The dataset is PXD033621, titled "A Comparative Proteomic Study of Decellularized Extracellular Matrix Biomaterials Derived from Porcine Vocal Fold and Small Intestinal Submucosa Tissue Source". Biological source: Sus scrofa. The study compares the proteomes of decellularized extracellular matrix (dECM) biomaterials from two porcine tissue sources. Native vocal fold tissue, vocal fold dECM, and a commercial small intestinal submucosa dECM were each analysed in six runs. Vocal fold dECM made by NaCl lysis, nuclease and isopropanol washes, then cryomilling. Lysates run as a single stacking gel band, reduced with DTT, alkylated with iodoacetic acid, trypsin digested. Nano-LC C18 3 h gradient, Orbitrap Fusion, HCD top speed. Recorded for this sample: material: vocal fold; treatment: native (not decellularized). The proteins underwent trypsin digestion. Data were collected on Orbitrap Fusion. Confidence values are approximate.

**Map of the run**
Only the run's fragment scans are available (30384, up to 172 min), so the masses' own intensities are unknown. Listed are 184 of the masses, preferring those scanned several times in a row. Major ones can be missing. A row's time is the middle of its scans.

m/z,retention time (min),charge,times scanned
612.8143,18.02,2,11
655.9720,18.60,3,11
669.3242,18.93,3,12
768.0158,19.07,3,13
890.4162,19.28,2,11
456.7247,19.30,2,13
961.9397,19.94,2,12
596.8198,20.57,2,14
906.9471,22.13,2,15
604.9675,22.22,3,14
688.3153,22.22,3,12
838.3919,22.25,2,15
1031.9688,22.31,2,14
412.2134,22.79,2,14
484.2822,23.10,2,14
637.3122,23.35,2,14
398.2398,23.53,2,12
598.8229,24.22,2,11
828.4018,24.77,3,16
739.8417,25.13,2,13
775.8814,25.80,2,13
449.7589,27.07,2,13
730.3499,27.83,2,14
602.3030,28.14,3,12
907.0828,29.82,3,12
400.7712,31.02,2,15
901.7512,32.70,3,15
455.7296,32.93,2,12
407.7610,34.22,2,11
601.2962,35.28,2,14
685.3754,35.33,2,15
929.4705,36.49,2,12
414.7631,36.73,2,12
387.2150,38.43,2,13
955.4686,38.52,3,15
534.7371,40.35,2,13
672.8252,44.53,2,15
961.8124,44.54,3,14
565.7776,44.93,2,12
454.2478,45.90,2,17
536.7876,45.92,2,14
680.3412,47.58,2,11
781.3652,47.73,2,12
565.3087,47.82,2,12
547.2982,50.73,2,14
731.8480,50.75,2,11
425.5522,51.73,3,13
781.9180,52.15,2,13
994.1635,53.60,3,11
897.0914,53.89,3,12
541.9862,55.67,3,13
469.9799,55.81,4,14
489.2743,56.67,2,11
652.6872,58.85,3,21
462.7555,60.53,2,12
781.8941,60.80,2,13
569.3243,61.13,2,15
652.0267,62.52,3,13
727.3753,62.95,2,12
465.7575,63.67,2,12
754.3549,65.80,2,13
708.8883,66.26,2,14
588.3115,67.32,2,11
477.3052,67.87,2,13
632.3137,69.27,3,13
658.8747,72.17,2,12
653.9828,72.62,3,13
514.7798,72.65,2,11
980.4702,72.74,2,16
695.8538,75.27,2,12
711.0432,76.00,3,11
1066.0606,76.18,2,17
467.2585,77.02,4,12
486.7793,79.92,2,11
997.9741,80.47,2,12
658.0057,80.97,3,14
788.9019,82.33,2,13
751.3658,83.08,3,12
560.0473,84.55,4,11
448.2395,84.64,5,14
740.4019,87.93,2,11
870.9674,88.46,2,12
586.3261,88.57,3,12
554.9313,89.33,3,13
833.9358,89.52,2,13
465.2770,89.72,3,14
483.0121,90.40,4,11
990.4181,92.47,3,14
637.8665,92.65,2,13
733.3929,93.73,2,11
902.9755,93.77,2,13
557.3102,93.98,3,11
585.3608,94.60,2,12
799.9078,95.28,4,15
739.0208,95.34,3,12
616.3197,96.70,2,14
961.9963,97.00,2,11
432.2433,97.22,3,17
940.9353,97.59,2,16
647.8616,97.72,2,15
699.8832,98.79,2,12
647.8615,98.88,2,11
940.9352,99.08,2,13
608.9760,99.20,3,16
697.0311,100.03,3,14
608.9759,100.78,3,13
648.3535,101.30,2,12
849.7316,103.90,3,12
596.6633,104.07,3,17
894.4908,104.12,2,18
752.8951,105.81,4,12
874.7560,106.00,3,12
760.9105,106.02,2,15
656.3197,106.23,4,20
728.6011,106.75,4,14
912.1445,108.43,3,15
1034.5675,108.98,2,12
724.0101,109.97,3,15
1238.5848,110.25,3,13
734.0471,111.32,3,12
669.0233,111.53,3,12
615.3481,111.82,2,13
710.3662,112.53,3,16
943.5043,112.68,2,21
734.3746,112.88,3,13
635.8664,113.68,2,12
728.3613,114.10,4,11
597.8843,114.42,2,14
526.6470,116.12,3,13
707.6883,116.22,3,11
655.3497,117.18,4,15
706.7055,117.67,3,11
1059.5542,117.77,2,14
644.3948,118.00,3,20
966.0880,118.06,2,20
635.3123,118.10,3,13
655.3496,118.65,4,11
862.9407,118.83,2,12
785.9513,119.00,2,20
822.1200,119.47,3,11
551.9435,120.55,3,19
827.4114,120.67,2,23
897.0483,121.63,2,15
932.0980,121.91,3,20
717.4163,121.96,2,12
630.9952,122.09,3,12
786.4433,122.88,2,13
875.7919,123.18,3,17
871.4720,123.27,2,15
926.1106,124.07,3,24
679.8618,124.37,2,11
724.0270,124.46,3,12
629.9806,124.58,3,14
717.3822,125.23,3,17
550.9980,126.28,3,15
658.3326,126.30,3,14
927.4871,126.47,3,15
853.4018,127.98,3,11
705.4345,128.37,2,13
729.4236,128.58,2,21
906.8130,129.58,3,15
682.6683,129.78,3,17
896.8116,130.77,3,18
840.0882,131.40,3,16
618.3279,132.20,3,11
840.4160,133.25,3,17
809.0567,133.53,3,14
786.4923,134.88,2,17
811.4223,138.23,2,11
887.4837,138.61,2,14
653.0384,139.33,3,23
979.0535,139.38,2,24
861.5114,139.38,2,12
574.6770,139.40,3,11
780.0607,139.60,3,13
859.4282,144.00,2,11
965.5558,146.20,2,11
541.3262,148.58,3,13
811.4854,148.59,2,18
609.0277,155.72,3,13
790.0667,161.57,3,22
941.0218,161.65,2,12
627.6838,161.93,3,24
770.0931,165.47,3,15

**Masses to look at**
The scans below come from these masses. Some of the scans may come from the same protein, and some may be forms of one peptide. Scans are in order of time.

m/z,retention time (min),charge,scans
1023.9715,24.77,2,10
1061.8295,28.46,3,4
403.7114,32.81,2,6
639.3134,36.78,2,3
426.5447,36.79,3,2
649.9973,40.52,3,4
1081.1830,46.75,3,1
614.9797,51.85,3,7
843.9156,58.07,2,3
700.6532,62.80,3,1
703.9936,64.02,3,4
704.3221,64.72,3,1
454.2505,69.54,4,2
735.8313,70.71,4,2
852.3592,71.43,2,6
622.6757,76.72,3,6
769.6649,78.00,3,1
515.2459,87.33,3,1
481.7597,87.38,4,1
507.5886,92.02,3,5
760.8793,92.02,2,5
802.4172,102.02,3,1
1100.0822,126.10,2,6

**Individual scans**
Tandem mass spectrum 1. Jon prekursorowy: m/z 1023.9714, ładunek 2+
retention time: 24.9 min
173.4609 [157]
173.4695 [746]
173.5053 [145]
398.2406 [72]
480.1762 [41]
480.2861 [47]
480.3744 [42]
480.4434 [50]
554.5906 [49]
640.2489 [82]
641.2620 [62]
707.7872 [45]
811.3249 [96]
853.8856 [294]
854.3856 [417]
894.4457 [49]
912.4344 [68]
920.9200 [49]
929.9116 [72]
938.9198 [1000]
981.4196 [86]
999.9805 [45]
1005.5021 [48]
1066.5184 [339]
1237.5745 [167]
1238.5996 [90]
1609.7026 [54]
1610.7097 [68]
Ranked matches:
1) MTLC[Carboxymethyl]WSLSAVSATDSPYR via the M+1 peak: 55%
Ion assignments:
173.4609 [157] <?>
173.4695 [746] <?>
173.5053 [145] <?>
398.2406 [72] <?>
480.1762 [41] <?>
480.2861 [47] <?>
480.3744 [42] <?>
480.4434 [50] <?>
554.5906 [49] <?>
640.2489 [82] <?>
641.2620 [62] <?>
707.7872 [45] <?>
811.3249 [96] <?>
853.8856 [294] <?>
854.3856 [417] <?>
894.4457 [49] <?>
912.4344 [68] <?>
920.9200 [49] <?>
929.9116 [72] <?>
938.9198 [1000] <?>
981.4196 [86] <?>
999.9805 [45] <?>
1005.5021 [48] <?>
1066.5184 [339] <y10>
1237.5745 [167] <b11>
1238.5996 [90] <?>
1609.7026 [54] <?>
1610.7097 [68] <?>

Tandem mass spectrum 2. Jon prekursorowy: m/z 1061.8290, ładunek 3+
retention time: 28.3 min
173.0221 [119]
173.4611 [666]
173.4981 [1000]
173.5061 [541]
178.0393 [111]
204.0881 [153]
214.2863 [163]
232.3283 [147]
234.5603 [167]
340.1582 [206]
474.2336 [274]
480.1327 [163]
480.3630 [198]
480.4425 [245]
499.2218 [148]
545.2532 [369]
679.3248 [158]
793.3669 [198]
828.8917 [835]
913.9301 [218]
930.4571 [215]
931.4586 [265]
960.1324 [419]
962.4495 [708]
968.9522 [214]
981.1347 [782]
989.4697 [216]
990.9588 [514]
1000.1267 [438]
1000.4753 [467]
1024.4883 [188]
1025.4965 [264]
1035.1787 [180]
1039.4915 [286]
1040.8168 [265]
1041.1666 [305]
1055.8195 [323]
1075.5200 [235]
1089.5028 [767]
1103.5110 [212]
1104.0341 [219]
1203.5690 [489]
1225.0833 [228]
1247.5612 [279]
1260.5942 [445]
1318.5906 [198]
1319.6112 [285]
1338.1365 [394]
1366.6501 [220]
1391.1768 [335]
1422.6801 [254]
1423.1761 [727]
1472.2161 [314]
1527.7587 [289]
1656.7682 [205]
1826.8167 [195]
Ranked matches: no reliable match

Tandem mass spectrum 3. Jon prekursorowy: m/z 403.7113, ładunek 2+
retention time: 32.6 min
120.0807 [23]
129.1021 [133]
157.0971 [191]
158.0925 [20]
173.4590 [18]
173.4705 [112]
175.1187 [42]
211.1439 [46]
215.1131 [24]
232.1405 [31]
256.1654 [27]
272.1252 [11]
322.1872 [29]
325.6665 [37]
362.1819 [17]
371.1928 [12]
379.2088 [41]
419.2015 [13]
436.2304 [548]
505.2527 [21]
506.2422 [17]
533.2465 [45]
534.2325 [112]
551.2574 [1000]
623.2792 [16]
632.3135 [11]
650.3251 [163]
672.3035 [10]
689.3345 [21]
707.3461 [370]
Ranked matches: no confident match

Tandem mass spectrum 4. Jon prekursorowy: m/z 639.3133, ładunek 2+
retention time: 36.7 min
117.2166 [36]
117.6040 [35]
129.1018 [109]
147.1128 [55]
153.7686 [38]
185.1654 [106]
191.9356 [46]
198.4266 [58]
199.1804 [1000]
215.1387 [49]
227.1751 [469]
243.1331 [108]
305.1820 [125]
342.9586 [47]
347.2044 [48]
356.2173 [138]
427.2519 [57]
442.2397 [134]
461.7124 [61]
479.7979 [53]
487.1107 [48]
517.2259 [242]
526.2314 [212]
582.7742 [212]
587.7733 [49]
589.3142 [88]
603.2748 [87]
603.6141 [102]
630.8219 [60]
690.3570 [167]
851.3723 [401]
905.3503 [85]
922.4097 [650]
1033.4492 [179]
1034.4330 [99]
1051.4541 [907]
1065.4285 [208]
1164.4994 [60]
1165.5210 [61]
Ranked matches:
1) LLEAC[Carboxymethyl]TFHSAK: 99%
Ion assignments:
117.2166 [36] <?>
117.6040 [35] <?>
129.1018 [109] <y1-H2O>
147.1128 [55] <y1>
153.7686 [38] <?>
185.1654 [106] <?>
191.9356 [46] <?>
198.4266 [58] <?>
199.1804 [1000] <a2>
215.1387 [49] <int. LE-CO>
227.1751 [469] <b2>
243.1331 [108] <int. LE>
305.1820 [125] <y3>
342.9586 [47] <?>
347.2044 [48] <?>
356.2173 [138] <b3>
427.2519 [57] <b4>
442.2397 [134] <y4>
461.7124 [61] <y8++>
479.7979 [53] <?>
487.1107 [48] <?>
517.2259 [242] <y9-H2O++>
526.2314 [212] <y9++>
582.7742 [212] <y10++>
587.7733 [49] <?>
589.3142 [88] <y5>
603.2748 [87] <?>
603.6141 [102] <?>
630.8219 [60] <?>
690.3570 [167] <y6>
851.3723 [401] <y7>
905.3503 [85] <?>
922.4097 [650] <y8>
1033.4492 [179] <y9-H2O>
1034.4330 [99] <y9-NH3>
1051.4541 [907] <y9>
1065.4285 [208] <?>
1164.4994 [60] <?>
1165.5210 [61] <?>

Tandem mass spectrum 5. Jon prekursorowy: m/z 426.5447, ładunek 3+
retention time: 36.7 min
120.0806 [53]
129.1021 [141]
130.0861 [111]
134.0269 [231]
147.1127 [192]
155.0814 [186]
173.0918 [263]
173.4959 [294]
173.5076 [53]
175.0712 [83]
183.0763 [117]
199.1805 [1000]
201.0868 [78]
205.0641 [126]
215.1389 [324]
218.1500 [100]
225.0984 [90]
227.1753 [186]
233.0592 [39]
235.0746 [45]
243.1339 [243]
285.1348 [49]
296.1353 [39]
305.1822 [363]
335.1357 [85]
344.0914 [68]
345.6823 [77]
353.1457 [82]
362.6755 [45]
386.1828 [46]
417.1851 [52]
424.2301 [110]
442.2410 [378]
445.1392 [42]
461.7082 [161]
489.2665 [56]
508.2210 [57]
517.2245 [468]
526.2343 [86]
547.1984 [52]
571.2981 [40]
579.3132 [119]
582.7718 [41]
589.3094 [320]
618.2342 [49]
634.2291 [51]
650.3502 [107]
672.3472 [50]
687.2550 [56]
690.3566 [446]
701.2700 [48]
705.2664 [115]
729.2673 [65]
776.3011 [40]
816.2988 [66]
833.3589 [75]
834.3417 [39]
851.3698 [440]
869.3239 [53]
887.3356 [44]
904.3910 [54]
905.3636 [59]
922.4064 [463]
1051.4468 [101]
Same neutral mass as scan 4, in a different charge state and at about the same time. Shared peaks include that scan's y5, y6, y7, y8, y8++, y9, y9++ and y10++.
Ranked matches:
1) LLEAC[Carboxymethyl]TFHSAK: 99%
Ion assignments:
120.0806 [53] <F immonium>
129.1021 [141] <y1-H2O>
130.0861 [111] <y1-NH3>
134.0269 [231] <?>
147.1127 [192] <y1>
155.0814 [186] <?>
173.0918 [263] <int. EA-CO>
173.4959 [294] <?>
173.5076 [53] <?>
175.0712 [83] <?>
183.0763 [117] <int. EA-H2O>
199.1805 [1000] <a2>
201.0868 [78] <int. EA>
205.0641 [126] <int. AC[Carboxymethyl]-CO>
215.1389 [324] <int. LE-CO>
218.1500 [100] <y2>
225.0984 [90] <int. HS>
227.1753 [186] <b2>
233.0592 [39] <int. AC[Carboxymethyl]>
235.0746 [45] <?>
243.1339 [243] <int. LE>
285.1348 [49] <int. FH>
296.1353 [39] <int. HSA>
305.1822 [363] <y3>
335.1357 [85] <?>
344.0914 [68] <?>
345.6823 [77] <y6++>
353.1457 [82] <?>
362.6755 [45] <?>
386.1828 [46] <int. TFH>
417.1851 [52] <y7-H2O++>
424.2301 [110] <y4-H2O>
442.2410 [378] <y4>
445.1392 [42] <?>
461.7082 [161] <y8++>
489.2665 [56] <?>
508.2210 [57] <?>
517.2245 [468] <y9-H2O++>
526.2343 [86] <y9++>
547.1984 [52] <int. C[Carboxymethyl]TFH>
571.2981 [40] <y5-H2O>
579.3132 [119] <?>
582.7718 [41] <y10++>
589.3094 [320] <y5>
618.2342 [49] <?>
634.2291 [51] <?>
650.3502 [107] <?>
672.3472 [50] <y6-H2O>
687.2550 [56] <?>
690.3566 [446] <y6>
701.2700 [48] <?>
705.2664 [115] <?>
729.2673 [65] <?>
776.3011 [40] <?>
816.2988 [66] <?>
833.3589 [75] <y7-H2O>
834.3417 [39] <y7-NH3>
851.3698 [440] <y7>
869.3239 [53] <?>
887.3356 [44] <?>
904.3910 [54] <y8-H2O>
905.3636 [59] <?>
922.4064 [463] <y8>
1051.4468 [101] <y9>

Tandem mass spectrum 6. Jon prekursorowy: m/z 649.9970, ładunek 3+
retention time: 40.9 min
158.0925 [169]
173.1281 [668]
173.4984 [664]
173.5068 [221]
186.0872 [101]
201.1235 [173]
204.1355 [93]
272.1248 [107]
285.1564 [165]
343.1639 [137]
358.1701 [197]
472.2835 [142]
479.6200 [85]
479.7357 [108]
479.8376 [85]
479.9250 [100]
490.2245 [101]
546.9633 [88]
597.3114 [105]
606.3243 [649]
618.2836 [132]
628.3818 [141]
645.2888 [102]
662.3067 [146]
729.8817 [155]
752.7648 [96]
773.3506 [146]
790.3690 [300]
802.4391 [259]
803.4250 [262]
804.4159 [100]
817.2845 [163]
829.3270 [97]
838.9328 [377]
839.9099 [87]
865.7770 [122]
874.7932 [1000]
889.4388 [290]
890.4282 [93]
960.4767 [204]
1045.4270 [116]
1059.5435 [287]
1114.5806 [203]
Ranked matches:
1) GDVAFVKDQVVQQNTDGK: 90%
Ion assignments:
158.0925 [169] <?>
173.1281 [668] <?>
173.4984 [664] <?>
173.5068 [221] <?>
186.0872 [101] <?>
201.1235 [173] <?>
204.1355 [93] <y2>
272.1248 [107] <b3>
285.1564 [165] <?>
343.1639 [137] <b4>
358.1701 [197] <?>
472.2835 [142] <?>
479.6200 [85] <?>
479.7357 [108] <?>
479.8376 [85] <?>
479.9250 [100] <?>
490.2245 [101] <b5>
546.9633 [88] <?>
597.3114 [105] <?>
606.3243 [649] <?>
618.2836 [132] <?>
628.3818 [141] <?>
645.2888 [102] <y6-NH3>
662.3067 [146] <y6>
729.8817 [155] <y13++>
752.7648 [96] <?>
773.3506 [146] <y7-NH3>
790.3690 [300] <y7>
802.4391 [259] <?>
803.4250 [262] <y14++>
804.4159 [100] <?>
817.2845 [163] <?>
829.3270 [97] <?>
838.9328 [377] <y15++>
839.9099 [87] <?>
865.7770 [122] <?>
874.7932 [1000] <?>
889.4388 [290] <y8>
890.4282 [93] <?>
960.4767 [204] <b9>
1045.4270 [116] <?>
1059.5435 [287] <b10>
1114.5806 [203] <?>

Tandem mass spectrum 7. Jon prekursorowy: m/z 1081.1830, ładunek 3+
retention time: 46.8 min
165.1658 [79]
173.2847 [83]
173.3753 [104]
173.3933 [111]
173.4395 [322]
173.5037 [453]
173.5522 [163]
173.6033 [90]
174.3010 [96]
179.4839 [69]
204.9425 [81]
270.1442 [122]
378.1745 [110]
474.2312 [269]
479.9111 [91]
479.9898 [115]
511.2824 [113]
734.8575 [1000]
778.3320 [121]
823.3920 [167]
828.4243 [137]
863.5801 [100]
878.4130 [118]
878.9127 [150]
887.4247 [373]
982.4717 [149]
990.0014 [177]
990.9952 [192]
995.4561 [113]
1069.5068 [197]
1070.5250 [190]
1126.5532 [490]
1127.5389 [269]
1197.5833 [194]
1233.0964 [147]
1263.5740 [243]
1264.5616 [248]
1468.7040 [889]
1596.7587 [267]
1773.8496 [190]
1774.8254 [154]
Ranked matches: unassigned

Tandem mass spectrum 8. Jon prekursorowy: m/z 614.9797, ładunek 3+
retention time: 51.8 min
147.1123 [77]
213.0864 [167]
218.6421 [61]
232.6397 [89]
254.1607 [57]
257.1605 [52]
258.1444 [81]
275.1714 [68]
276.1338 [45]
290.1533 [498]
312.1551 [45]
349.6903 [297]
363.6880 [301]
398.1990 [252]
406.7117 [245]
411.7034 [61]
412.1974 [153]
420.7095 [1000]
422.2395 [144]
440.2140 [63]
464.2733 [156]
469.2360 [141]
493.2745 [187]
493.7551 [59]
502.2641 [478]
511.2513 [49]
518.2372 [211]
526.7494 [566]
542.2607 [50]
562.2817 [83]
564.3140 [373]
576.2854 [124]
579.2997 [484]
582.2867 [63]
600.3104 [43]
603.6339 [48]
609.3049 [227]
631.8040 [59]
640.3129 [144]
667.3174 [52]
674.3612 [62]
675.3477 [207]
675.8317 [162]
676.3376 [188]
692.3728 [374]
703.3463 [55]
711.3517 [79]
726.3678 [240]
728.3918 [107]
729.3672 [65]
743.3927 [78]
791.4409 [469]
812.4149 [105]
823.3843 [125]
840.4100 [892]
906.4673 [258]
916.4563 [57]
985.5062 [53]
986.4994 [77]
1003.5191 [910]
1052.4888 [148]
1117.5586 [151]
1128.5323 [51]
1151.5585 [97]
Ranked matches:
1) RLGHDFNPDVQAAFQK: 99%
Ion assignments:
147.1123 [77] <y1>
213.0864 [167] <int. PD>
218.6421 [61] <?>
232.6397 [89] <b4++>
254.1607 [57] <?>
257.1605 [52] <y2-H2O>
258.1444 [81] <y2-NH3>
275.1714 [68] <y2>
276.1338 [45] <int. FQ>
290.1533 [498] <b5++>
312.1551 [45] <int. PDV>
349.6903 [297] <?>
363.6880 [301] <b6++>
398.1990 [252] <?>
406.7117 [245] <?>
411.7034 [61] <b7-H2O++>
412.1974 [153] <b7-NH3++>
420.7095 [1000] <b7++>
422.2395 [144] <y3>
440.2140 [63] <int. PDVQ>
464.2733 [156] <b4>
469.2360 [141] <b8++>
493.2745 [187] <y4>
493.7551 [59] <y9-NH3++>
502.2641 [478] <y9++>
511.2513 [49] <int. PDVQA>
518.2372 [211] <b9-NH3++>
526.7494 [566] <b9++>
542.2607 [50] <?>
562.2817 [83] <?>
564.3140 [373] <y5>
576.2854 [124] <b10++>
579.2997 [484] <b5>
582.2867 [63] <int. PDVQAA>
600.3104 [43] <?>
603.6339 [48] <?>
609.3049 [227] <precursor-NH3+++>
631.8040 [59] <b11-NH3++>
640.3129 [144] <b11++>
667.3174 [52] <b12-NH3++>
674.3612 [62] <?>
675.3477 [207] <y6-NH3>
675.8317 [162] <b12++>
676.3376 [188] <b12++ 13C>
692.3728 [374] <y6>
703.3463 [55] <?>
711.3517 [79] <b13++>
726.3678 [240] <b6>
728.3918 [107] <?>
729.3672 [65] <?>
743.3927 [78] <?>
791.4409 [469] <y7>
812.4149 [105] <a7>
823.3843 [125] <b7-NH3>
840.4100 [892] <b7>
906.4673 [258] <y8>
916.4563 [57] <?>
985.5062 [53] <y9-H2O>
986.4994 [77] <y9-NH3>
1003.5191 [910] <y9>
1052.4888 [148] <b9>
1117.5586 [151] <y10>
1128.5323 [51] <?>
1151.5585 [97] <b10>

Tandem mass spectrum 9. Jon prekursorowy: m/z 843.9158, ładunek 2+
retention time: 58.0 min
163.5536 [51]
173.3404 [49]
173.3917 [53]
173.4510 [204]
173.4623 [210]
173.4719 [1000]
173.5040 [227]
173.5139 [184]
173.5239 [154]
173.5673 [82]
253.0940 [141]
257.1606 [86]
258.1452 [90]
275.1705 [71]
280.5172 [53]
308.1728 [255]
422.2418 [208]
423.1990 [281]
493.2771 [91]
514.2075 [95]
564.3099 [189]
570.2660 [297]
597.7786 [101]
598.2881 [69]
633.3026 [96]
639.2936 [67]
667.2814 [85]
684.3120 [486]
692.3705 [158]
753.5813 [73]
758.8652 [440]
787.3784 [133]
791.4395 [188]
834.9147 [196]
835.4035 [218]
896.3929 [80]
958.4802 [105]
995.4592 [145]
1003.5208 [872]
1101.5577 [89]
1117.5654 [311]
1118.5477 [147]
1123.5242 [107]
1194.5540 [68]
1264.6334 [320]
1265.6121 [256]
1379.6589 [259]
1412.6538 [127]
Against scan 8, the neutral mass is about 156.10 Da lighter. Shared peaks include that scan's y2, y3, y4, y5, y6, y7, y9 and y10. Moved by the same mass: that scan's b4 to 308.1728 (b3 here), b5 to 423.1990 (b4 here), b6 to 570.2660 (b5 here), b7 to 684.3120 (b6 here), b9 to 896.3929 (b8 here).
Ranked matches:
1) LGHDFNPDVQAAFQK: 99%
Ion assignments:
163.5536 [51] <?>
173.3404 [49] <?>
173.3917 [53] <?>
173.4510 [204] <?>
173.4623 [210] <?>
173.4719 [1000] <?>
173.5040 [227] <?>
173.5139 [184] <?>
173.5239 [154] <?>
173.5673 [82] <?>
253.0940 [141] <int. HD>
257.1606 [86] <y2-H2O>
258.1452 [90] <y2-NH3>
275.1705 [71] <y2>
280.5172 [53] <?>
308.1728 [255] <b3>
422.2418 [208] <y3>
423.1990 [281] <b4>
493.2771 [91] <y4>
514.2075 [95] <int. HDFN>
564.3099 [189] <y5>
570.2660 [297] <b5>
597.7786 [101] <b11++>
598.2881 [69] <?>
633.3026 [96] <b12++>
639.2936 [67] <?>
667.2814 [85] <b6-NH3>
684.3120 [486] <b6>
692.3705 [158] <y6>
753.5813 [73] <?>
758.8652 [440] <y13++>
787.3784 [133] <y14++>
791.4395 [188] <y7>
834.9147 [196] <precursor-H2O++>
835.4035 [218] <precursor-NH3++>
896.3929 [80] <b8>
958.4802 [105] <?>
995.4592 [145] <b9>
1003.5208 [872] <y9>
1101.5577 [89] <?>
1117.5654 [311] <y10>
1118.5477 [147] <?>
1123.5242 [107] <b10>
1194.5540 [68] <b11>
1264.6334 [320] <y11>
1265.6121 [256] <b12>
1379.6589 [259] <y12>
1412.6538 [127] <b13>

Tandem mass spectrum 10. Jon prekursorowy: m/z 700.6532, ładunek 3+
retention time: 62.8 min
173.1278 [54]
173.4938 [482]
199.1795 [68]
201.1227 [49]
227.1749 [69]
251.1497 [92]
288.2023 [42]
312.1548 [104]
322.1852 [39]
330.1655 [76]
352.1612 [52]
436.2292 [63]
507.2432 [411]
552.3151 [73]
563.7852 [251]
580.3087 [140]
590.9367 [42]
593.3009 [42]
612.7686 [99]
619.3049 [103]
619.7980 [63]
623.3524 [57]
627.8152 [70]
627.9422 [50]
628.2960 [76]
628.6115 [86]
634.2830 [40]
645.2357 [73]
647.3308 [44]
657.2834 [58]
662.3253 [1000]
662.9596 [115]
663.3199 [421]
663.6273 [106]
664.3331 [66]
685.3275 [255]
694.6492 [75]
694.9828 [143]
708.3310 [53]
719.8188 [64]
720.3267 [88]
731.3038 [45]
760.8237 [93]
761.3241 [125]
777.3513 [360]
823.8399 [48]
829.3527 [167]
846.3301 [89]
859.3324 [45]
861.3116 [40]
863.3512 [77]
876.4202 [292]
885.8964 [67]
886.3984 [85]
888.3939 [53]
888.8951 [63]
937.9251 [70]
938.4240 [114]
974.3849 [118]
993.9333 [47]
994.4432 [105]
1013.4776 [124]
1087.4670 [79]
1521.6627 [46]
Ranked matches:
1) LSELHC[Trioxidation]DQLHVDPENFR: 90%
Ion assignments:
173.1278 [54] <a2>
173.4938 [482] <?>
199.1795 [68] <?>
201.1227 [49] <b2>
227.1749 [69] <?>
251.1497 [92] <int. LH>
288.2023 [42] <?>
312.1548 [104] <b3-H2O>
322.1852 [39] <y2>
330.1655 [76] <b3>
352.1612 [52] <int. HVD>
436.2292 [63] <y3>
507.2432 [411] <y8++>
552.3151 [73] <a5>
563.7852 [251] <y9++>
580.3087 [140] <b5>
590.9367 [42] <y14+++>
593.3009 [42] <?>
612.7686 [99] <b10++>
619.3049 [103] <y10-NH3++>
619.7980 [63] <?>
623.3524 [57] <?>
627.8152 [70] <y10++>
627.9422 [50] <?>
628.2960 [76] <?>
628.6115 [86] <?>
634.2830 [40] <?>
645.2357 [73] <?>
647.3308 [44] <?>
657.2834 [58] <?>
662.3253 [1000] <y5>
662.9596 [115] <y16+++>
663.3199 [421] <?>
663.6273 [106] <?>
664.3331 [66] <?>
685.3275 [255] <y11++>
694.6492 [75] <precursor-H2O+++>
694.9828 [143] <precursor-NH3+++>
708.3310 [53] <?>
719.8188 [64] <b12++>
720.3267 [88] <b12++ 13C>
731.3038 [45] <b6>
760.8237 [93] <y12++>
761.3241 [125] <y12++ 13C>
777.3513 [360] <y6>
823.8399 [48] <?>
829.3527 [167] <y13++>
846.3301 [89] <b7>
859.3324 [45] <?>
861.3116 [40] <?>
863.3512 [77] <?>
876.4202 [292] <y7>
885.8964 [67] <y14++>
886.3984 [85] <y14++ 13C>
888.3939 [53] <?>
888.8951 [63] <?>
937.9251 [70] <?>
938.4240 [114] <?>
974.3849 [118] <b8>
993.9333 [47] <y16++>
994.4432 [105] <y16++ 13C>
1013.4776 [124] <y8>
1087.4670 [79] <b9>
1521.6627 [46] <?>

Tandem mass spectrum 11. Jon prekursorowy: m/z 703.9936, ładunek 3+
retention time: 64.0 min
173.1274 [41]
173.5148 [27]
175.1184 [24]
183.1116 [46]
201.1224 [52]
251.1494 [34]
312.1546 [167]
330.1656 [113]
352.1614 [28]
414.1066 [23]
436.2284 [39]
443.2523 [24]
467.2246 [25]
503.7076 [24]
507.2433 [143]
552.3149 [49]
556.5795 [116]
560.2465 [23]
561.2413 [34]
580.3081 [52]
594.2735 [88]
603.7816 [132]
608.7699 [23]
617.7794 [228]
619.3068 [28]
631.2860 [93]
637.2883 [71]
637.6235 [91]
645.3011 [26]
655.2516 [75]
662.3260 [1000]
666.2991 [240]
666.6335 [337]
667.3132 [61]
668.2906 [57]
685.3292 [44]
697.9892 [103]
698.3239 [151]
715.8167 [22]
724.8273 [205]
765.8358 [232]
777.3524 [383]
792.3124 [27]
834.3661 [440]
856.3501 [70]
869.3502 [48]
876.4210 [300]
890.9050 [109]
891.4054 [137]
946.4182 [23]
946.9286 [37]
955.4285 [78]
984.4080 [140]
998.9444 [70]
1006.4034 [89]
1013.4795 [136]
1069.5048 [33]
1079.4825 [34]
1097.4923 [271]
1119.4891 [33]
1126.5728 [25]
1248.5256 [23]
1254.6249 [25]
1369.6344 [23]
Relative to scan 10, the neutral mass is about 10.02 Da heavier. The peaks in common include that scan's b5, y3, y5, y6, y7, y8, y8++ and y11++. Shifted by that mass, divided by the ion's charge: that scan's b7 to 856.3501, b8 to 984.4080, b9 to 1097.4923, b10++ to 617.7794, b12++ to 724.8273.
Ranked matches:
1) LSELHC[Carboxymethyl]DQLHVDPENFR: 99%
Ion assignments:
173.1274 [41] <a2>
173.5148 [27] <?>
175.1184 [24] <y1>
183.1116 [46] <b2-H2O>
201.1224 [52] <b2>
251.1494 [34] <int. LH>
312.1546 [167] <b3-H2O>
330.1656 [113] <b3>
352.1614 [28] <int. HVD>
414.1066 [23] <int. HC[Carboxymethyl]D>
436.2284 [39] <y3>
443.2523 [24] <b4>
467.2246 [25] <int. SELH>
503.7076 [24] <?>
507.2433 [143] <y8++>
552.3149 [49] <a5>
556.5795 [116] <?>
560.2465 [23] <?>
561.2413 [34] <?>
580.3081 [52] <b5>
594.2735 [88] <y14+++>
603.7816 [132] <?>
608.7699 [23] <b10-H2O++>
617.7794 [228] <b10++>
619.3068 [28] <y10-NH3++>
631.2860 [93] <?>
637.2883 [71] <y15+++>
637.6235 [91] <y15+++ 13C>
645.3011 [26] <y5-NH3>
655.2516 [75] <?>
662.3260 [1000] <y5>
666.2991 [240] <y16+++>
666.6335 [337] <y16+++ 13C>
667.3132 [61] <b11++>
668.2906 [57] <?>
685.3292 [44] <y11++>
697.9892 [103] <precursor-H2O+++>
698.3239 [151] <precursor-NH3+++>
715.8167 [22] <b12-H2O++>
724.8273 [205] <b12++>
765.8358 [232] <y12++>
777.3524 [383] <y6>
792.3124 [27] <?>
834.3661 [440] <y13++>
856.3501 [70] <b7>
869.3502 [48] <?>
876.4210 [300] <y7>
890.9050 [109] <y14++>
891.4054 [137] <y14++ 13C>
946.4182 [23] <y15-H2O++>
946.9286 [37] <?>
955.4285 [78] <y15++>
984.4080 [140] <b8>
998.9444 [70] <y16++>
1006.4034 [89] <?>
1013.4795 [136] <y8>
1069.5048 [33] <a9>
1079.4825 [34] <b9-H2O>
1097.4923 [271] <b9>
1119.4891 [33] <?>
1126.5728 [25] <y9>
1248.5256 [23] <?>
1254.6249 [25] <y10>
1369.6344 [23] <?>

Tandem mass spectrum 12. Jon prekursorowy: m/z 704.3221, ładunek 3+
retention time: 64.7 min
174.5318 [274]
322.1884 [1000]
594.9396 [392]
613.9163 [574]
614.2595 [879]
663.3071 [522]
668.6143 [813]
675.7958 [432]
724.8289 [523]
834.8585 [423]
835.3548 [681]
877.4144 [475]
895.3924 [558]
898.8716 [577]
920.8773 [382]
Against scan 11, this peptide measures about 0.99 Da heavier. Shared peaks include that scan's b12++. Moved by the same mass, divided by the ion's charge: scan 11's y5 to 663.3071, y7 to 877.4144, y13++ to 834.8585.
Ranked matches:
1) LSELHC[Carboxymethyl]DQLHVDPEN[Deamidated]FR: 80%
Ion assignments:
174.5318 [274] <?>
322.1884 [1000] <y2>
594.9396 [392] <?>
613.9163 [574] <?>
614.2595 [879] <?>
663.3071 [522] <y5>
668.6143 [813] <?>
675.7958 [432] <?>
724.8289 [523] <b12++>
834.8585 [423] <y13++>
835.3548 [681] <y13++ 13C>
877.4144 [475] <y7>
895.3924 [558] <b15++>
898.8716 [577] <?>
920.8773 [382] <?>

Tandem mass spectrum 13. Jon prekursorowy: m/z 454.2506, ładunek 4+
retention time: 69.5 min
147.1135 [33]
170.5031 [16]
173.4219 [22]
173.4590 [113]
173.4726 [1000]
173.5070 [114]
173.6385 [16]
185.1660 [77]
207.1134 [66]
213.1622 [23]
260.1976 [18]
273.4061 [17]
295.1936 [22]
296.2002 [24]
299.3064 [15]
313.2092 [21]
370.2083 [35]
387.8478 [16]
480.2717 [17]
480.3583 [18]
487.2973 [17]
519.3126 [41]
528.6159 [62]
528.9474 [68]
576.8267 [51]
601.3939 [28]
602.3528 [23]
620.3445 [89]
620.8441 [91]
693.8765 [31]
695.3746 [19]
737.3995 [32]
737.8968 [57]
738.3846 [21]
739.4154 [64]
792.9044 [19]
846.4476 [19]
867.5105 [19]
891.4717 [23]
Ranked matches:
1) VLQSFSDGLKHLDNLK: 99%
Ion assignments:
147.1135 [33] <y1>
170.5031 [16] <?>
173.4219 [22] <?>
173.4590 [113] <?>
173.4726 [1000] <?>
173.5070 [114] <?>
173.6385 [16] <?>
185.1660 [77] <a2>
207.1134 [66] <?>
213.1622 [23] <b2>
260.1976 [18] <y2>
273.4061 [17] <?>
295.1936 [22] <?>
296.2002 [24] <?>
299.3064 [15] <?>
313.2092 [21] <?>
370.2083 [35] <y6++>
387.8478 [16] <?>
480.2717 [17] <?>
480.3583 [18] <?>
487.2973 [17] <?>
519.3126 [41] <y9++>
528.6159 [62] <?>
528.9474 [68] <?>
576.8267 [51] <y10++>
601.3939 [28] <?>
602.3528 [23] <y5>
620.3445 [89] <y11++>
620.8441 [91] <y11++ 13C>
693.8765 [31] <y12++>
695.3746 [19] <?>
737.3995 [32] <y13++>
737.8968 [57] <y13++ 13C>
738.3846 [21] <?>
739.4154 [64] <y6>
792.9044 [19] <y14-NH3++>
846.4476 [19] <?>
867.5105 [19] <y7>
891.4717 [23] <?>

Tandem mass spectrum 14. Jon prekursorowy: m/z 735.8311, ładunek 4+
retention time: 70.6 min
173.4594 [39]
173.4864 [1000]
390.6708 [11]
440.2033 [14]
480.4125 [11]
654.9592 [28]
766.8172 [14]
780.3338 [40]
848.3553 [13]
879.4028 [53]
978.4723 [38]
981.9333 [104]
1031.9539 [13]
Ranked matches:
1) HVN[Deamidated]GQDQVVPGLYAC[Carboxymethyl]GEAAC[Carboxymethyl]ASVHGANR: 50%
Ion assignments:
173.4594 [39] <?>
173.4864 [1000] <?>
390.6708 [11] <b7++>
440.2033 [14] <b8++>
480.4125 [11] <?>
654.9592 [28] <y19+++>
766.8172 [14] <y15++>
780.3338 [40] <b7>
848.3553 [13] <y16++>
879.4028 [53] <b8>
978.4723 [38] <b9>
981.9333 [104] <y19++>
1031.9539 [13] <?>

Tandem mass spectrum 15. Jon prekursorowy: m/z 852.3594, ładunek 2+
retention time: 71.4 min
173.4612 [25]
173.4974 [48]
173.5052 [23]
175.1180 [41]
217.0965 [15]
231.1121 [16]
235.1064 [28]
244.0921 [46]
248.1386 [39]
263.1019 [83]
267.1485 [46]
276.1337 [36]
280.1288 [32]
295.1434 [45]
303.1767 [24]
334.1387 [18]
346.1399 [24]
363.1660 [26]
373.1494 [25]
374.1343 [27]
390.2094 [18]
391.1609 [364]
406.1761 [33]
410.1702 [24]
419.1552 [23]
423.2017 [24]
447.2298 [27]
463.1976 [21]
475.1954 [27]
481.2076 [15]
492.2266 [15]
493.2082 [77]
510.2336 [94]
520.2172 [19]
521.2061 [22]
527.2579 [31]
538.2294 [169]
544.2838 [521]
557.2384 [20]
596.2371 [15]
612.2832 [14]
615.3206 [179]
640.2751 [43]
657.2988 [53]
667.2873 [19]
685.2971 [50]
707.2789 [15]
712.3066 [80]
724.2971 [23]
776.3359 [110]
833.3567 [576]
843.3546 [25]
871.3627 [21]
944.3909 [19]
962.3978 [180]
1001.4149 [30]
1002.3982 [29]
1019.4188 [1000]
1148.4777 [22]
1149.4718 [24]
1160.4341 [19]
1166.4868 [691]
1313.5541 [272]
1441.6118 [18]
Ranked matches:
1) FDQFFGEGC[Carboxymethyl]APGSQR: 99%
Ion assignments:
173.4612 [25] <?>
173.4974 [48] <?>
173.5052 [23] <?>
175.1180 [41] <y1>
217.0965 [15] <?>
231.1121 [16] <?>
235.1064 [28] <a2>
244.0921 [46] <int. DQ>
248.1386 [39] <int. QF-CO>
263.1019 [83] <b2>
267.1485 [46] <int. FF-CO>
276.1337 [36] <int. QF>
280.1288 [32] <?>
295.1434 [45] <int. FF>
303.1767 [24] <y2>
334.1387 [18] <int. FGE>
346.1399 [24] <?>
363.1660 [26] <a3>
373.1494 [25] <b3-H2O>
374.1343 [27] <b3-NH3>
390.2094 [18] <y3>
391.1609 [364] <b3>
406.1761 [33] <?>
410.1702 [24] <?>
419.1552 [23] <?>
423.2017 [24] <int. QFF>
447.2298 [27] <y4>
463.1976 [21] <?>
475.1954 [27] <?>
481.2076 [15] <int. FFGE>
492.2266 [15] <?>
493.2082 [77] <?>
510.2336 [94] <a4>
520.2172 [19] <b4-H2O>
521.2061 [22] <b4-NH3>
527.2579 [31] <y5-NH3>
538.2294 [169] <b4>
544.2838 [521] <y5>
557.2384 [20] <?>
596.2371 [15] <?>
612.2832 [14] <?>
615.3206 [179] <y6>
640.2751 [43] <?>
657.2988 [53] <a5>
667.2873 [19] <b5-H2O>
685.2971 [50] <b5>
707.2789 [15] <?>
712.3066 [80] <y13-H2O++>
724.2971 [23] <?>
776.3359 [110] <y7>
833.3567 [576] <y8>
843.3546 [25] <precursor-H2O++>
871.3627 [21] <b7>
944.3909 [19] <y9-H2O>
962.3978 [180] <y9>
1001.4149 [30] <y10-H2O>
1002.3982 [29] <y10-NH3>
1019.4188 [1000] <y10>
1148.4777 [22] <y11-H2O>
1149.4718 [24] <y11-NH3>
1160.4341 [19] <b10>
1166.4868 [691] <y11>
1313.5541 [272] <y12>
1441.6118 [18] <y13>

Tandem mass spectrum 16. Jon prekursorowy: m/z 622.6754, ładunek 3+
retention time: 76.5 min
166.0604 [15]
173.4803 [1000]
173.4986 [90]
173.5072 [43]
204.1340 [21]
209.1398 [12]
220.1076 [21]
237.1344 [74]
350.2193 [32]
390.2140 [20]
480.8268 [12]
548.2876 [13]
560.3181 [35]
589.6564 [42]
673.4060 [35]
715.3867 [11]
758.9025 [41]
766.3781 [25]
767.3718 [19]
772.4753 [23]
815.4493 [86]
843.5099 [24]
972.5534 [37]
Ranked matches:
1) VHLSAEEKEAVLGLWGK: 99%
Ion assignments:
166.0604 [15] <?>
173.4803 [1000] <?>
173.4986 [90] <?>
173.5072 [43] <?>
204.1340 [21] <y2>
209.1398 [12] <a2>
220.1076 [21] <?>
237.1344 [74] <b2>
350.2193 [32] <b3>
390.2140 [20] <y3>
480.8268 [12] <?>
548.2876 [13] <?>
560.3181 [35] <y5>
589.6564 [42] <y16+++>
673.4060 [35] <y6>
715.3867 [11] <y13++>
758.9025 [41] <y14++>
766.3781 [25] <b7>
767.3718 [19] <?>
772.4753 [23] <y7>
815.4493 [86] <y15++>
843.5099 [24] <y8>
972.5534 [37] <y9>

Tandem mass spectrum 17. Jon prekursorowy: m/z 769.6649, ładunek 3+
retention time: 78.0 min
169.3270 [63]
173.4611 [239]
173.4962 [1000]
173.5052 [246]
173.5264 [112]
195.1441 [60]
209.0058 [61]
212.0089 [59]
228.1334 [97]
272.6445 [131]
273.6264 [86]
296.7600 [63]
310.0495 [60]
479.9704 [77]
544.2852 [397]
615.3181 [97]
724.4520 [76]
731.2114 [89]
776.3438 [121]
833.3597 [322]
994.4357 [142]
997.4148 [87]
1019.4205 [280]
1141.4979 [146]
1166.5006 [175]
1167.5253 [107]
Relative to scan 15, the neutral mass is about 603.27 Da heavier. Recurring here: that scan's y5, y6, y7, y8, y10 and y11. Shifted by that mass: that scan's b3 to 994.4357 (b8 here), b4 to 1141.4979 (b9 here).
Ranked matches:
1) INSC[Carboxymethyl]KFDQFFGEGC[Carboxymethyl]APGSQR: 90%
Ion assignments:
169.3270 [63] <?>
173.4611 [239] <?>
173.4962 [1000] <?>
173.5052 [246] <?>
173.5264 [112] <?>
195.1441 [60] <?>
209.0058 [61] <?>
212.0089 [59] <?>
228.1334 [97] <b2>
272.6445 [131] <y5++>
273.6264 [86] <?>
296.7600 [63] <?>
310.0495 [60] <?>
479.9704 [77] <?>
544.2852 [397] <y5>
615.3181 [97] <y6>
724.4520 [76] <?>
731.2114 [89] <?>
776.3438 [121] <y7>
833.3597 [322] <y8>
994.4357 [142] <b8>
997.4148 [87] <?>
1019.4205 [280] <y10>
1141.4979 [146] <b9>
1166.5006 [175] <y11>
1167.5253 [107] <?>

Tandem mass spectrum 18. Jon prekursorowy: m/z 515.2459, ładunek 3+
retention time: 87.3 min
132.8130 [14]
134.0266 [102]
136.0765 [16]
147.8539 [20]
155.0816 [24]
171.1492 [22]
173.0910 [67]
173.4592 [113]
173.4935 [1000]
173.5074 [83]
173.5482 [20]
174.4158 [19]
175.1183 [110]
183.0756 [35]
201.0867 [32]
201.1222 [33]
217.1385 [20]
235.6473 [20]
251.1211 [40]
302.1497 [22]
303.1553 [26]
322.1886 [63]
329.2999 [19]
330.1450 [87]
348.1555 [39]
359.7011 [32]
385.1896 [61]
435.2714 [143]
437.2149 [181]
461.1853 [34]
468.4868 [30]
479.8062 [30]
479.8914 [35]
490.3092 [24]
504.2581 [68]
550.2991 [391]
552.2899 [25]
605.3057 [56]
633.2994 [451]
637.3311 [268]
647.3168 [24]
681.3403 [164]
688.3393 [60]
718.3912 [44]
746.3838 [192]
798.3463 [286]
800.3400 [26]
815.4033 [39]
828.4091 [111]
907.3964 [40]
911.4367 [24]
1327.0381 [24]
Ranked matches:
1) ARFEELC[Carboxymethyl]SDLFR: 99%
Ion assignments:
132.8130 [14] <?>
134.0266 [102] <?>
136.0765 [16] <?>
147.8539 [20] <?>
155.0816 [24] <?>
171.1492 [22] <?>
173.0910 [67] <?>
173.4592 [113] <?>
173.4935 [1000] <?>
173.5074 [83] <?>
173.5482 [20] <?>
174.4158 [19] <?>
175.1183 [110] <y1>
183.0756 [35] <?>
201.0867 [32] <?>
201.1222 [33] <?>
217.1385 [20] <?>
235.6473 [20] <?>
251.1211 [40] <?>
302.1497 [22] <?>
303.1553 [26] <?>
322.1886 [63] <y2>
329.2999 [19] <?>
330.1450 [87] <?>
348.1555 [39] <?>
359.7011 [32] <?>
385.1896 [61] <?>
435.2714 [143] <y3>
437.2149 [181] <?>
461.1853 [34] <?>
468.4868 [30] <?>
479.8062 [30] <?>
479.8914 [35] <?>
490.3092 [24] <?>
504.2581 [68] <b4>
550.2991 [391] <y4>
552.2899 [25] <?>
605.3057 [56] <a5>
633.2994 [451] <b5>
637.3311 [268] <y5>
647.3168 [24] <?>
681.3403 [164] <?>
688.3393 [60] <?>
718.3912 [44] <a6>
746.3838 [192] <b6>
798.3463 [286] <y6>
800.3400 [26] <?>
815.4033 [39] <?>
828.4091 [111] <?>
907.3964 [40] <b7>
911.4367 [24] <y7>
1327.0381 [24] <?>
Likely interfering peptide: EAFMLFDR (2+, m/z 514.75): b2 201.0867, b3 348.1555, y3 437.2149, y5 681.3403, y6 828.4091

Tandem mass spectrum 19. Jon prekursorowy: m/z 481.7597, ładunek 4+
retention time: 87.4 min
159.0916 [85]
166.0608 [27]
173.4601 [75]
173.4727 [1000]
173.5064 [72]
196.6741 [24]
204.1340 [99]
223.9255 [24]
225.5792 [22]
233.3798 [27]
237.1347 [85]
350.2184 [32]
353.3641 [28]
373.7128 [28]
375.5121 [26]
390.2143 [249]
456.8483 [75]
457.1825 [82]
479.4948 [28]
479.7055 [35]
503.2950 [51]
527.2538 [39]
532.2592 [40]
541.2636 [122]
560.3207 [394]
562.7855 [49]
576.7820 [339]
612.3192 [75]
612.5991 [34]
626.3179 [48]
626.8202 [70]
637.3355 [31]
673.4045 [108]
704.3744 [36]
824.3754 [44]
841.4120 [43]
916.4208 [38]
Relative to scan 16, this peptide measures about 58.01 Da heavier. Shared peaks include scan 16's b2, b3, y2, y3, y5 and y6.
Ranked matches:
1) VHLSAEEK[Carboxymethyl]EAVLGLWGK: 65%
Ion assignments:
159.0916 [85] <W immonium>
166.0608 [27] <?>
173.4601 [75] <?>
173.4727 [1000] <?>
173.5064 [72] <?>
196.6741 [24] <?>
204.1340 [99] <y2>
223.9255 [24] <?>
225.5792 [22] <?>
233.3798 [27] <?>
237.1347 [85] <b2>
350.2184 [32] <b3>
353.3641 [28] <?>
373.7128 [28] <?>
375.5121 [26] <?>
390.2143 [249] <y3>
456.8483 [75] <?>
457.1825 [82] <?>
479.4948 [28] <?>
479.7055 [35] <?>
503.2950 [51] <y4>
527.2538 [39] <?>
532.2592 [40] <b9-H2O++>
541.2636 [122] <b9++>
560.3207 [394] <y5>
562.7855 [49] <?>
576.7820 [339] <b10++>
612.3192 [75] <?>
612.5991 [34] <?>
626.3179 [48] <b11++>
626.8202 [70] <b11++ 13C>
637.3355 [31] <b6>
673.4045 [108] <y6>
704.3744 [36] <?>
824.3754 [44] <?>
841.4120 [43] <?>
916.4208 [38] <?>

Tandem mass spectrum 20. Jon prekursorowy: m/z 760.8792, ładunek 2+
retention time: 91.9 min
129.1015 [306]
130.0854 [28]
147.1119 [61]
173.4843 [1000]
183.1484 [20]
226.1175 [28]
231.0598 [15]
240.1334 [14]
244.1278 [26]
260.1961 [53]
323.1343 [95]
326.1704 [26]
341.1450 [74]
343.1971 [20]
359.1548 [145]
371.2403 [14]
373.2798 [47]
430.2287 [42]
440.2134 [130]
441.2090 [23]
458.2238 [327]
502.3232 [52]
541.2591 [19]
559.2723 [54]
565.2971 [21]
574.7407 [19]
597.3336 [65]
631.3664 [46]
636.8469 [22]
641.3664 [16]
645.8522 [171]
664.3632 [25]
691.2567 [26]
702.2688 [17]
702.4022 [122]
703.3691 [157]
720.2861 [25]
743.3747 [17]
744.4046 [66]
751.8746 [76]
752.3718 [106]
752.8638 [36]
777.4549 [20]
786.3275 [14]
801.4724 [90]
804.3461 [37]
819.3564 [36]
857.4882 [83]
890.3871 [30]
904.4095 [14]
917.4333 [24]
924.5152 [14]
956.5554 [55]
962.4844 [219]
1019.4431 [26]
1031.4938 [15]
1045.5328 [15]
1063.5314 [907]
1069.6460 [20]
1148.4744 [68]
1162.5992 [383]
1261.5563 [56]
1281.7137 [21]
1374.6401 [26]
Ranked matches:
1) DDKVTC[Carboxymethyl]VAEELLK: 99%
Ion assignments:
129.1015 [306] <y1-H2O>
130.0854 [28] <y1-NH3>
147.1119 [61] <y1>
173.4843 [1000] <?>
183.1484 [20] <?>
226.1175 [28] <?>
231.0598 [15] <b2>
240.1334 [14] <?>
244.1278 [26] <int. DK>
260.1961 [53] <y2>
323.1343 [95] <?>
326.1704 [26] <?>
341.1450 [74] <b3-H2O>
343.1971 [20] <int. DKV>
359.1548 [145] <b3>
371.2403 [14] <?>
373.2798 [47] <y3>
430.2287 [42] <a4>
440.2134 [130] <b4-H2O>
441.2090 [23] <?>
458.2238 [327] <b4>
502.3232 [52] <y4>
541.2591 [19] <b5-H2O>
559.2723 [54] <b5>
565.2971 [21] <?>
574.7407 [19] <b10++>
597.3336 [65] <?>
631.3664 [46] <y5>
636.8469 [22] <y11-H2O++>
641.3664 [16] <?>
645.8522 [171] <y11++>
664.3632 [25] <?>
691.2567 [26] <?>
702.2688 [17] <b6-H2O>
702.4022 [122] <y6>
703.3691 [157] <y12++>
720.2861 [25] <b6>
743.3747 [17] <?>
744.4046 [66] <?>
751.8746 [76] <precursor-H2O++>
752.3718 [106] <precursor-NH3++>
752.8638 [36] <?>
777.4549 [20] <?>
786.3275 [14] <?>
801.4724 [90] <y7>
804.3461 [37] <?>
819.3564 [36] <b7>
857.4882 [83] <?>
890.3871 [30] <b8>
904.4095 [14] <?>
917.4333 [24] <?>
924.5152 [14] <?>
956.5554 [55] <?>
962.4844 [219] <y8>
1019.4431 [26] <b9>
1031.4938 [15] <?>
1045.5328 [15] <y9-H2O>
1063.5314 [907] <y9>
1069.6460 [20] <?>
1148.4744 [68] <b10>
1162.5992 [383] <y10>
1261.5563 [56] <b11>
1281.7137 [21] <?>
1374.6401 [26] <b12>

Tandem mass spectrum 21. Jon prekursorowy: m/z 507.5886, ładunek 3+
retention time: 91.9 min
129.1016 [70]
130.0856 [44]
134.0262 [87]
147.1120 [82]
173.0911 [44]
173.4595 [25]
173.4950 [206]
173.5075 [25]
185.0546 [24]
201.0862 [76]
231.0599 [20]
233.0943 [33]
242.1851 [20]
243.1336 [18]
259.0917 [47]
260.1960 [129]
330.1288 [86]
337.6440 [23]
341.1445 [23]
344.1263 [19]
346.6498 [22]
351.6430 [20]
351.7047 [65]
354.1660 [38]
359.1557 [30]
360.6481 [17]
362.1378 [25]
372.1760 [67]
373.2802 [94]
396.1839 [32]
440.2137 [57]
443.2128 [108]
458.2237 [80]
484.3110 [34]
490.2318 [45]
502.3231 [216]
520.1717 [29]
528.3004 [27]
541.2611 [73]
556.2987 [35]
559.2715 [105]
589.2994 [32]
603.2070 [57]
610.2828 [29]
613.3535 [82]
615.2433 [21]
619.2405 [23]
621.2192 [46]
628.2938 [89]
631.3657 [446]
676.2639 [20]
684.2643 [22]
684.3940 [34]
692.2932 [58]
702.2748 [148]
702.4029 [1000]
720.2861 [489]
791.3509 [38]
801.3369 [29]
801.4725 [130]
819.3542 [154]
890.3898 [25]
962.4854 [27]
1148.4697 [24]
The same neutral mass as scan 20, in a different charge state and at about the same time. The peaks in common include scan 20's y1, y2, y3, y4, y5, y6, y7 and y8.
Ranked matches:
1) DDKVTC[Carboxymethyl]VAEELLK: 99%
Ion assignments:
129.1016 [70] <y1-H2O>
130.0856 [44] <y1-NH3>
134.0262 [87] <?>
147.1120 [82] <y1>
173.0911 [44] <int. AE-CO>
173.4595 [25] <?>
173.4950 [206] <?>
173.5075 [25] <?>
185.0546 [24] <?>
201.0862 [76] <int. AE>
231.0599 [20] <b2>
233.0943 [33] <?>
242.1851 [20] <y2-H2O>
243.1336 [18] <int. EL>
259.0917 [47] <int. EE>
260.1960 [129] <y2>
330.1288 [86] <int. AEE>
337.6440 [23] <?>
341.1445 [23] <b3-H2O>
344.1263 [19] <int. VTC[Carboxymethyl]-H2O>
346.6498 [22] <?>
351.6430 [20] <b6-H2O++>
351.7047 [65] <y6++>
354.1660 [38] <int. EEL-H2O>
359.1557 [30] <b3>
360.6481 [17] <b6++>
362.1378 [25] <int. VTC[Carboxymethyl]>
372.1760 [67] <int. EEL>
373.2802 [94] <y3>
396.1839 [32] <?>
440.2137 [57] <b4-H2O>
443.2128 [108] <int. AEEL>
458.2237 [80] <b4>
484.3110 [34] <y4-H2O>
490.2318 [45] <int. KVTC[Carboxymethyl]>
502.3231 [216] <y4>
520.1717 [29] <?>
528.3004 [27] <?>
541.2611 [73] <b5-H2O>
556.2987 [35] <?>
559.2715 [105] <b5>
589.2994 [32] <?>
603.2070 [57] <?>
610.2828 [29] <?>
613.3535 [82] <y5-H2O>
615.2433 [21] <?>
619.2405 [23] <?>
621.2192 [46] <?>
628.2938 [89] <?>
631.3657 [446] <y5>
676.2639 [20] <?>
684.2643 [22] <?>
684.3940 [34] <y6-H2O>
692.2932 [58] <a6>
702.2748 [148] <b6-H2O>
702.4029 [1000] <y6>
720.2861 [489] <b6>
791.3509 [38] <?>
801.3369 [29] <b7-H2O>
801.4725 [130] <y7>
819.3542 [154] <b7>
890.3898 [25] <b8>
962.4854 [27] <y8>
1148.4697 [24] <b10>

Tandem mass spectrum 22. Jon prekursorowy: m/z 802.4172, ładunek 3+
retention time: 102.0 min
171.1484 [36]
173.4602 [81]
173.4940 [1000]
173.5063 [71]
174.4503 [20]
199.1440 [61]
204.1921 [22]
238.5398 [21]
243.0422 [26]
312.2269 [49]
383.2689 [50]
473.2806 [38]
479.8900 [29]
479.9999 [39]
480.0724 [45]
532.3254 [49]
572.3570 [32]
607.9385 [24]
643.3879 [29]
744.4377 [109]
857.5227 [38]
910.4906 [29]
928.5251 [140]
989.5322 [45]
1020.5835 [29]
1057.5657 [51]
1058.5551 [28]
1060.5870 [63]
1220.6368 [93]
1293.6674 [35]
Ranked matches:
1) VGKTTYESYLGADYITAVANLR: 90%
Ion assignments:
171.1484 [36] <?>
173.4602 [81] <?>
173.4940 [1000] <?>
173.5063 [71] <?>
174.4503 [20] <?>
199.1440 [61] <?>
204.1921 [22] <?>
238.5398 [21] <?>
243.0422 [26] <?>
312.2269 [49] <?>
383.2689 [50] <?>
473.2806 [38] <y4>
479.8900 [29] <?>
479.9999 [39] <?>
480.0724 [45] <?>
532.3254 [49] <?>
572.3570 [32] <y5>
607.9385 [24] <?>
643.3879 [29] <y6>
744.4377 [109] <y7>
857.5227 [38] <y8>
910.4906 [29] <?>
928.5251 [140] <?>
989.5322 [45] <?>
1020.5835 [29] <y9>
1057.5657 [51] <?>
1058.5551 [28] <?>
1060.5870 [63] <?>
1220.6368 [93] <?>
1293.6674 [35] <?>

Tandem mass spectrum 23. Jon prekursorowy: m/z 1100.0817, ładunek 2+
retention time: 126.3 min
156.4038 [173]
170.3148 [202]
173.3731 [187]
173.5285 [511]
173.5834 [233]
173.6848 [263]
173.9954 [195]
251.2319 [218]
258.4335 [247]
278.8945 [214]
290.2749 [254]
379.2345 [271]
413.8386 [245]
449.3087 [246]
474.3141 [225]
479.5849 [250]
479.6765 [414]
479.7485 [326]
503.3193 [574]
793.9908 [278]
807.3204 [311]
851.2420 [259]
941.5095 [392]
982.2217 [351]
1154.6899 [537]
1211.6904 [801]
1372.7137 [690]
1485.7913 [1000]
Ranked matches:
1) DTTPLSVLC[Carboxymethyl]GPDIQVVSVGIK: 90%
Ion assignments:
156.4038 [173] <?>
170.3148 [202] <?>
173.3731 [187] <?>
173.5285 [511] <?>
173.5834 [233] <?>
173.6848 [263] <?>
173.9954 [195] <?>
251.2319 [218] <?>
258.4335 [247] <?>
278.8945 [214] <?>
290.2749 [254] <?>
379.2345 [271] <?>
413.8386 [245] <?>
449.3087 [246] <?>
474.3141 [225] <?>
479.5849 [250] <?>
479.6765 [414] <?>
479.7485 [326] <?>
503.3193 [574] <y5>
793.9908 [278] <?>
807.3204 [311] <?>
851.2420 [259] <?>
941.5095 [392] <y18++>
982.2217 [351] <?>
1154.6899 [537] <y11>
1211.6904 [801] <y12>
1372.7137 [690] <y13>
1485.7913 [1000] <y14>

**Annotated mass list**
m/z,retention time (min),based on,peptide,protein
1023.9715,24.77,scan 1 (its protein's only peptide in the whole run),MTLC[Carboxymethyl]WSLSAVSATDSPYR via the M+1 peak (uncertain),"Phosphoserine aminotransferase (A0A480X8D9), if the peptide is right (rests on one peptide)"
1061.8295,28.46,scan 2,no label,-
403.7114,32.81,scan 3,no label,-
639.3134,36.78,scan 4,LLEAC[Carboxymethyl]TFHSAK,TF
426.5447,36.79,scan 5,LLEAC[Carboxymethyl]TFHSAK,TF
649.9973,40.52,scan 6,GDVAFVKDQVVQQNTDGK,TF
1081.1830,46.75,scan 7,no label,-
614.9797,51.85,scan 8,RLGHDFNPDVQAAFQK,HBB (or a close relative)
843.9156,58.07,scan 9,LGHDFNPDVQAAFQK,HBB (or a close relative)
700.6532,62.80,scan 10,LSELHC[Trioxidation]DQLHVDPENFR,HBB (or a close relative)
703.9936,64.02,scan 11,LSELHC[Carboxymethyl]DQLHVDPENFR,HBB (or a close relative)
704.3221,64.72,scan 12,LSELHC[Carboxymethyl]DQLHVDPEN[Deamidated]FR (uncertain),"HBB (or a close relative), if the peptide is right"
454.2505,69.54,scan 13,VLQSFSDGLKHLDNLK,HBB (or a close relative)
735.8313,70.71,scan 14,HVN[Deamidated]GQDQVVPGLYAC[Carboxymethyl]GEAAC[Carboxymethyl]ASVHGANR (uncertain),"SDHA, if the peptide is right"
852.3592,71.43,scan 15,FDQFFGEGC[Carboxymethyl]APGSQR,TF
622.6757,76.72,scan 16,VHLSAEEKEAVLGLWGK,HBB (or a close relative)
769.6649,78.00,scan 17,INSC[Carboxymethyl]KFDQFFGEGC[Carboxymethyl]APGSQR,TF
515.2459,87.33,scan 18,ARFEELC[Carboxymethyl]SDLFR,HSPA1B (or a close relative)
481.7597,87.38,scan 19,VHLSAEEK[Carboxymethyl]EAVLGLWGK (uncertain),"HBB (or a close relative), if the peptide is right"
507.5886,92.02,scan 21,DDKVTC[Carboxymethyl]VAEELLK,TF
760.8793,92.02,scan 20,DDKVTC[Carboxymethyl]VAEELLK,TF
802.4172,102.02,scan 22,VGKTTYESYLGADYITAVANLR,TF
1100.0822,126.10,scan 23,DTTPLSVLC[Carboxymethyl]GPDIQVVSVGIK,Collagen alpha-1(VI) chain (A0A480QX91)

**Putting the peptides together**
- Scans 4, 5, 6, 15, 17, 20, 21 and 22: 6 peptides of Serotransferrin (TF, P09571). These scans cover residues 477-496, 537-554, 600-612, 650-671 and 678-688 of its 696 residues.
- Scans 8, 9, 10, 11, 13 and 16: 5 peptides of Hemoglobin subunit beta (HBB, P02067). These scans cover residues 2-18, 68-83, 89-105 and 118-133 of its 147 residues. 2 of the peptides could also come from a close relative. Scans 12 and 19 may belong here too.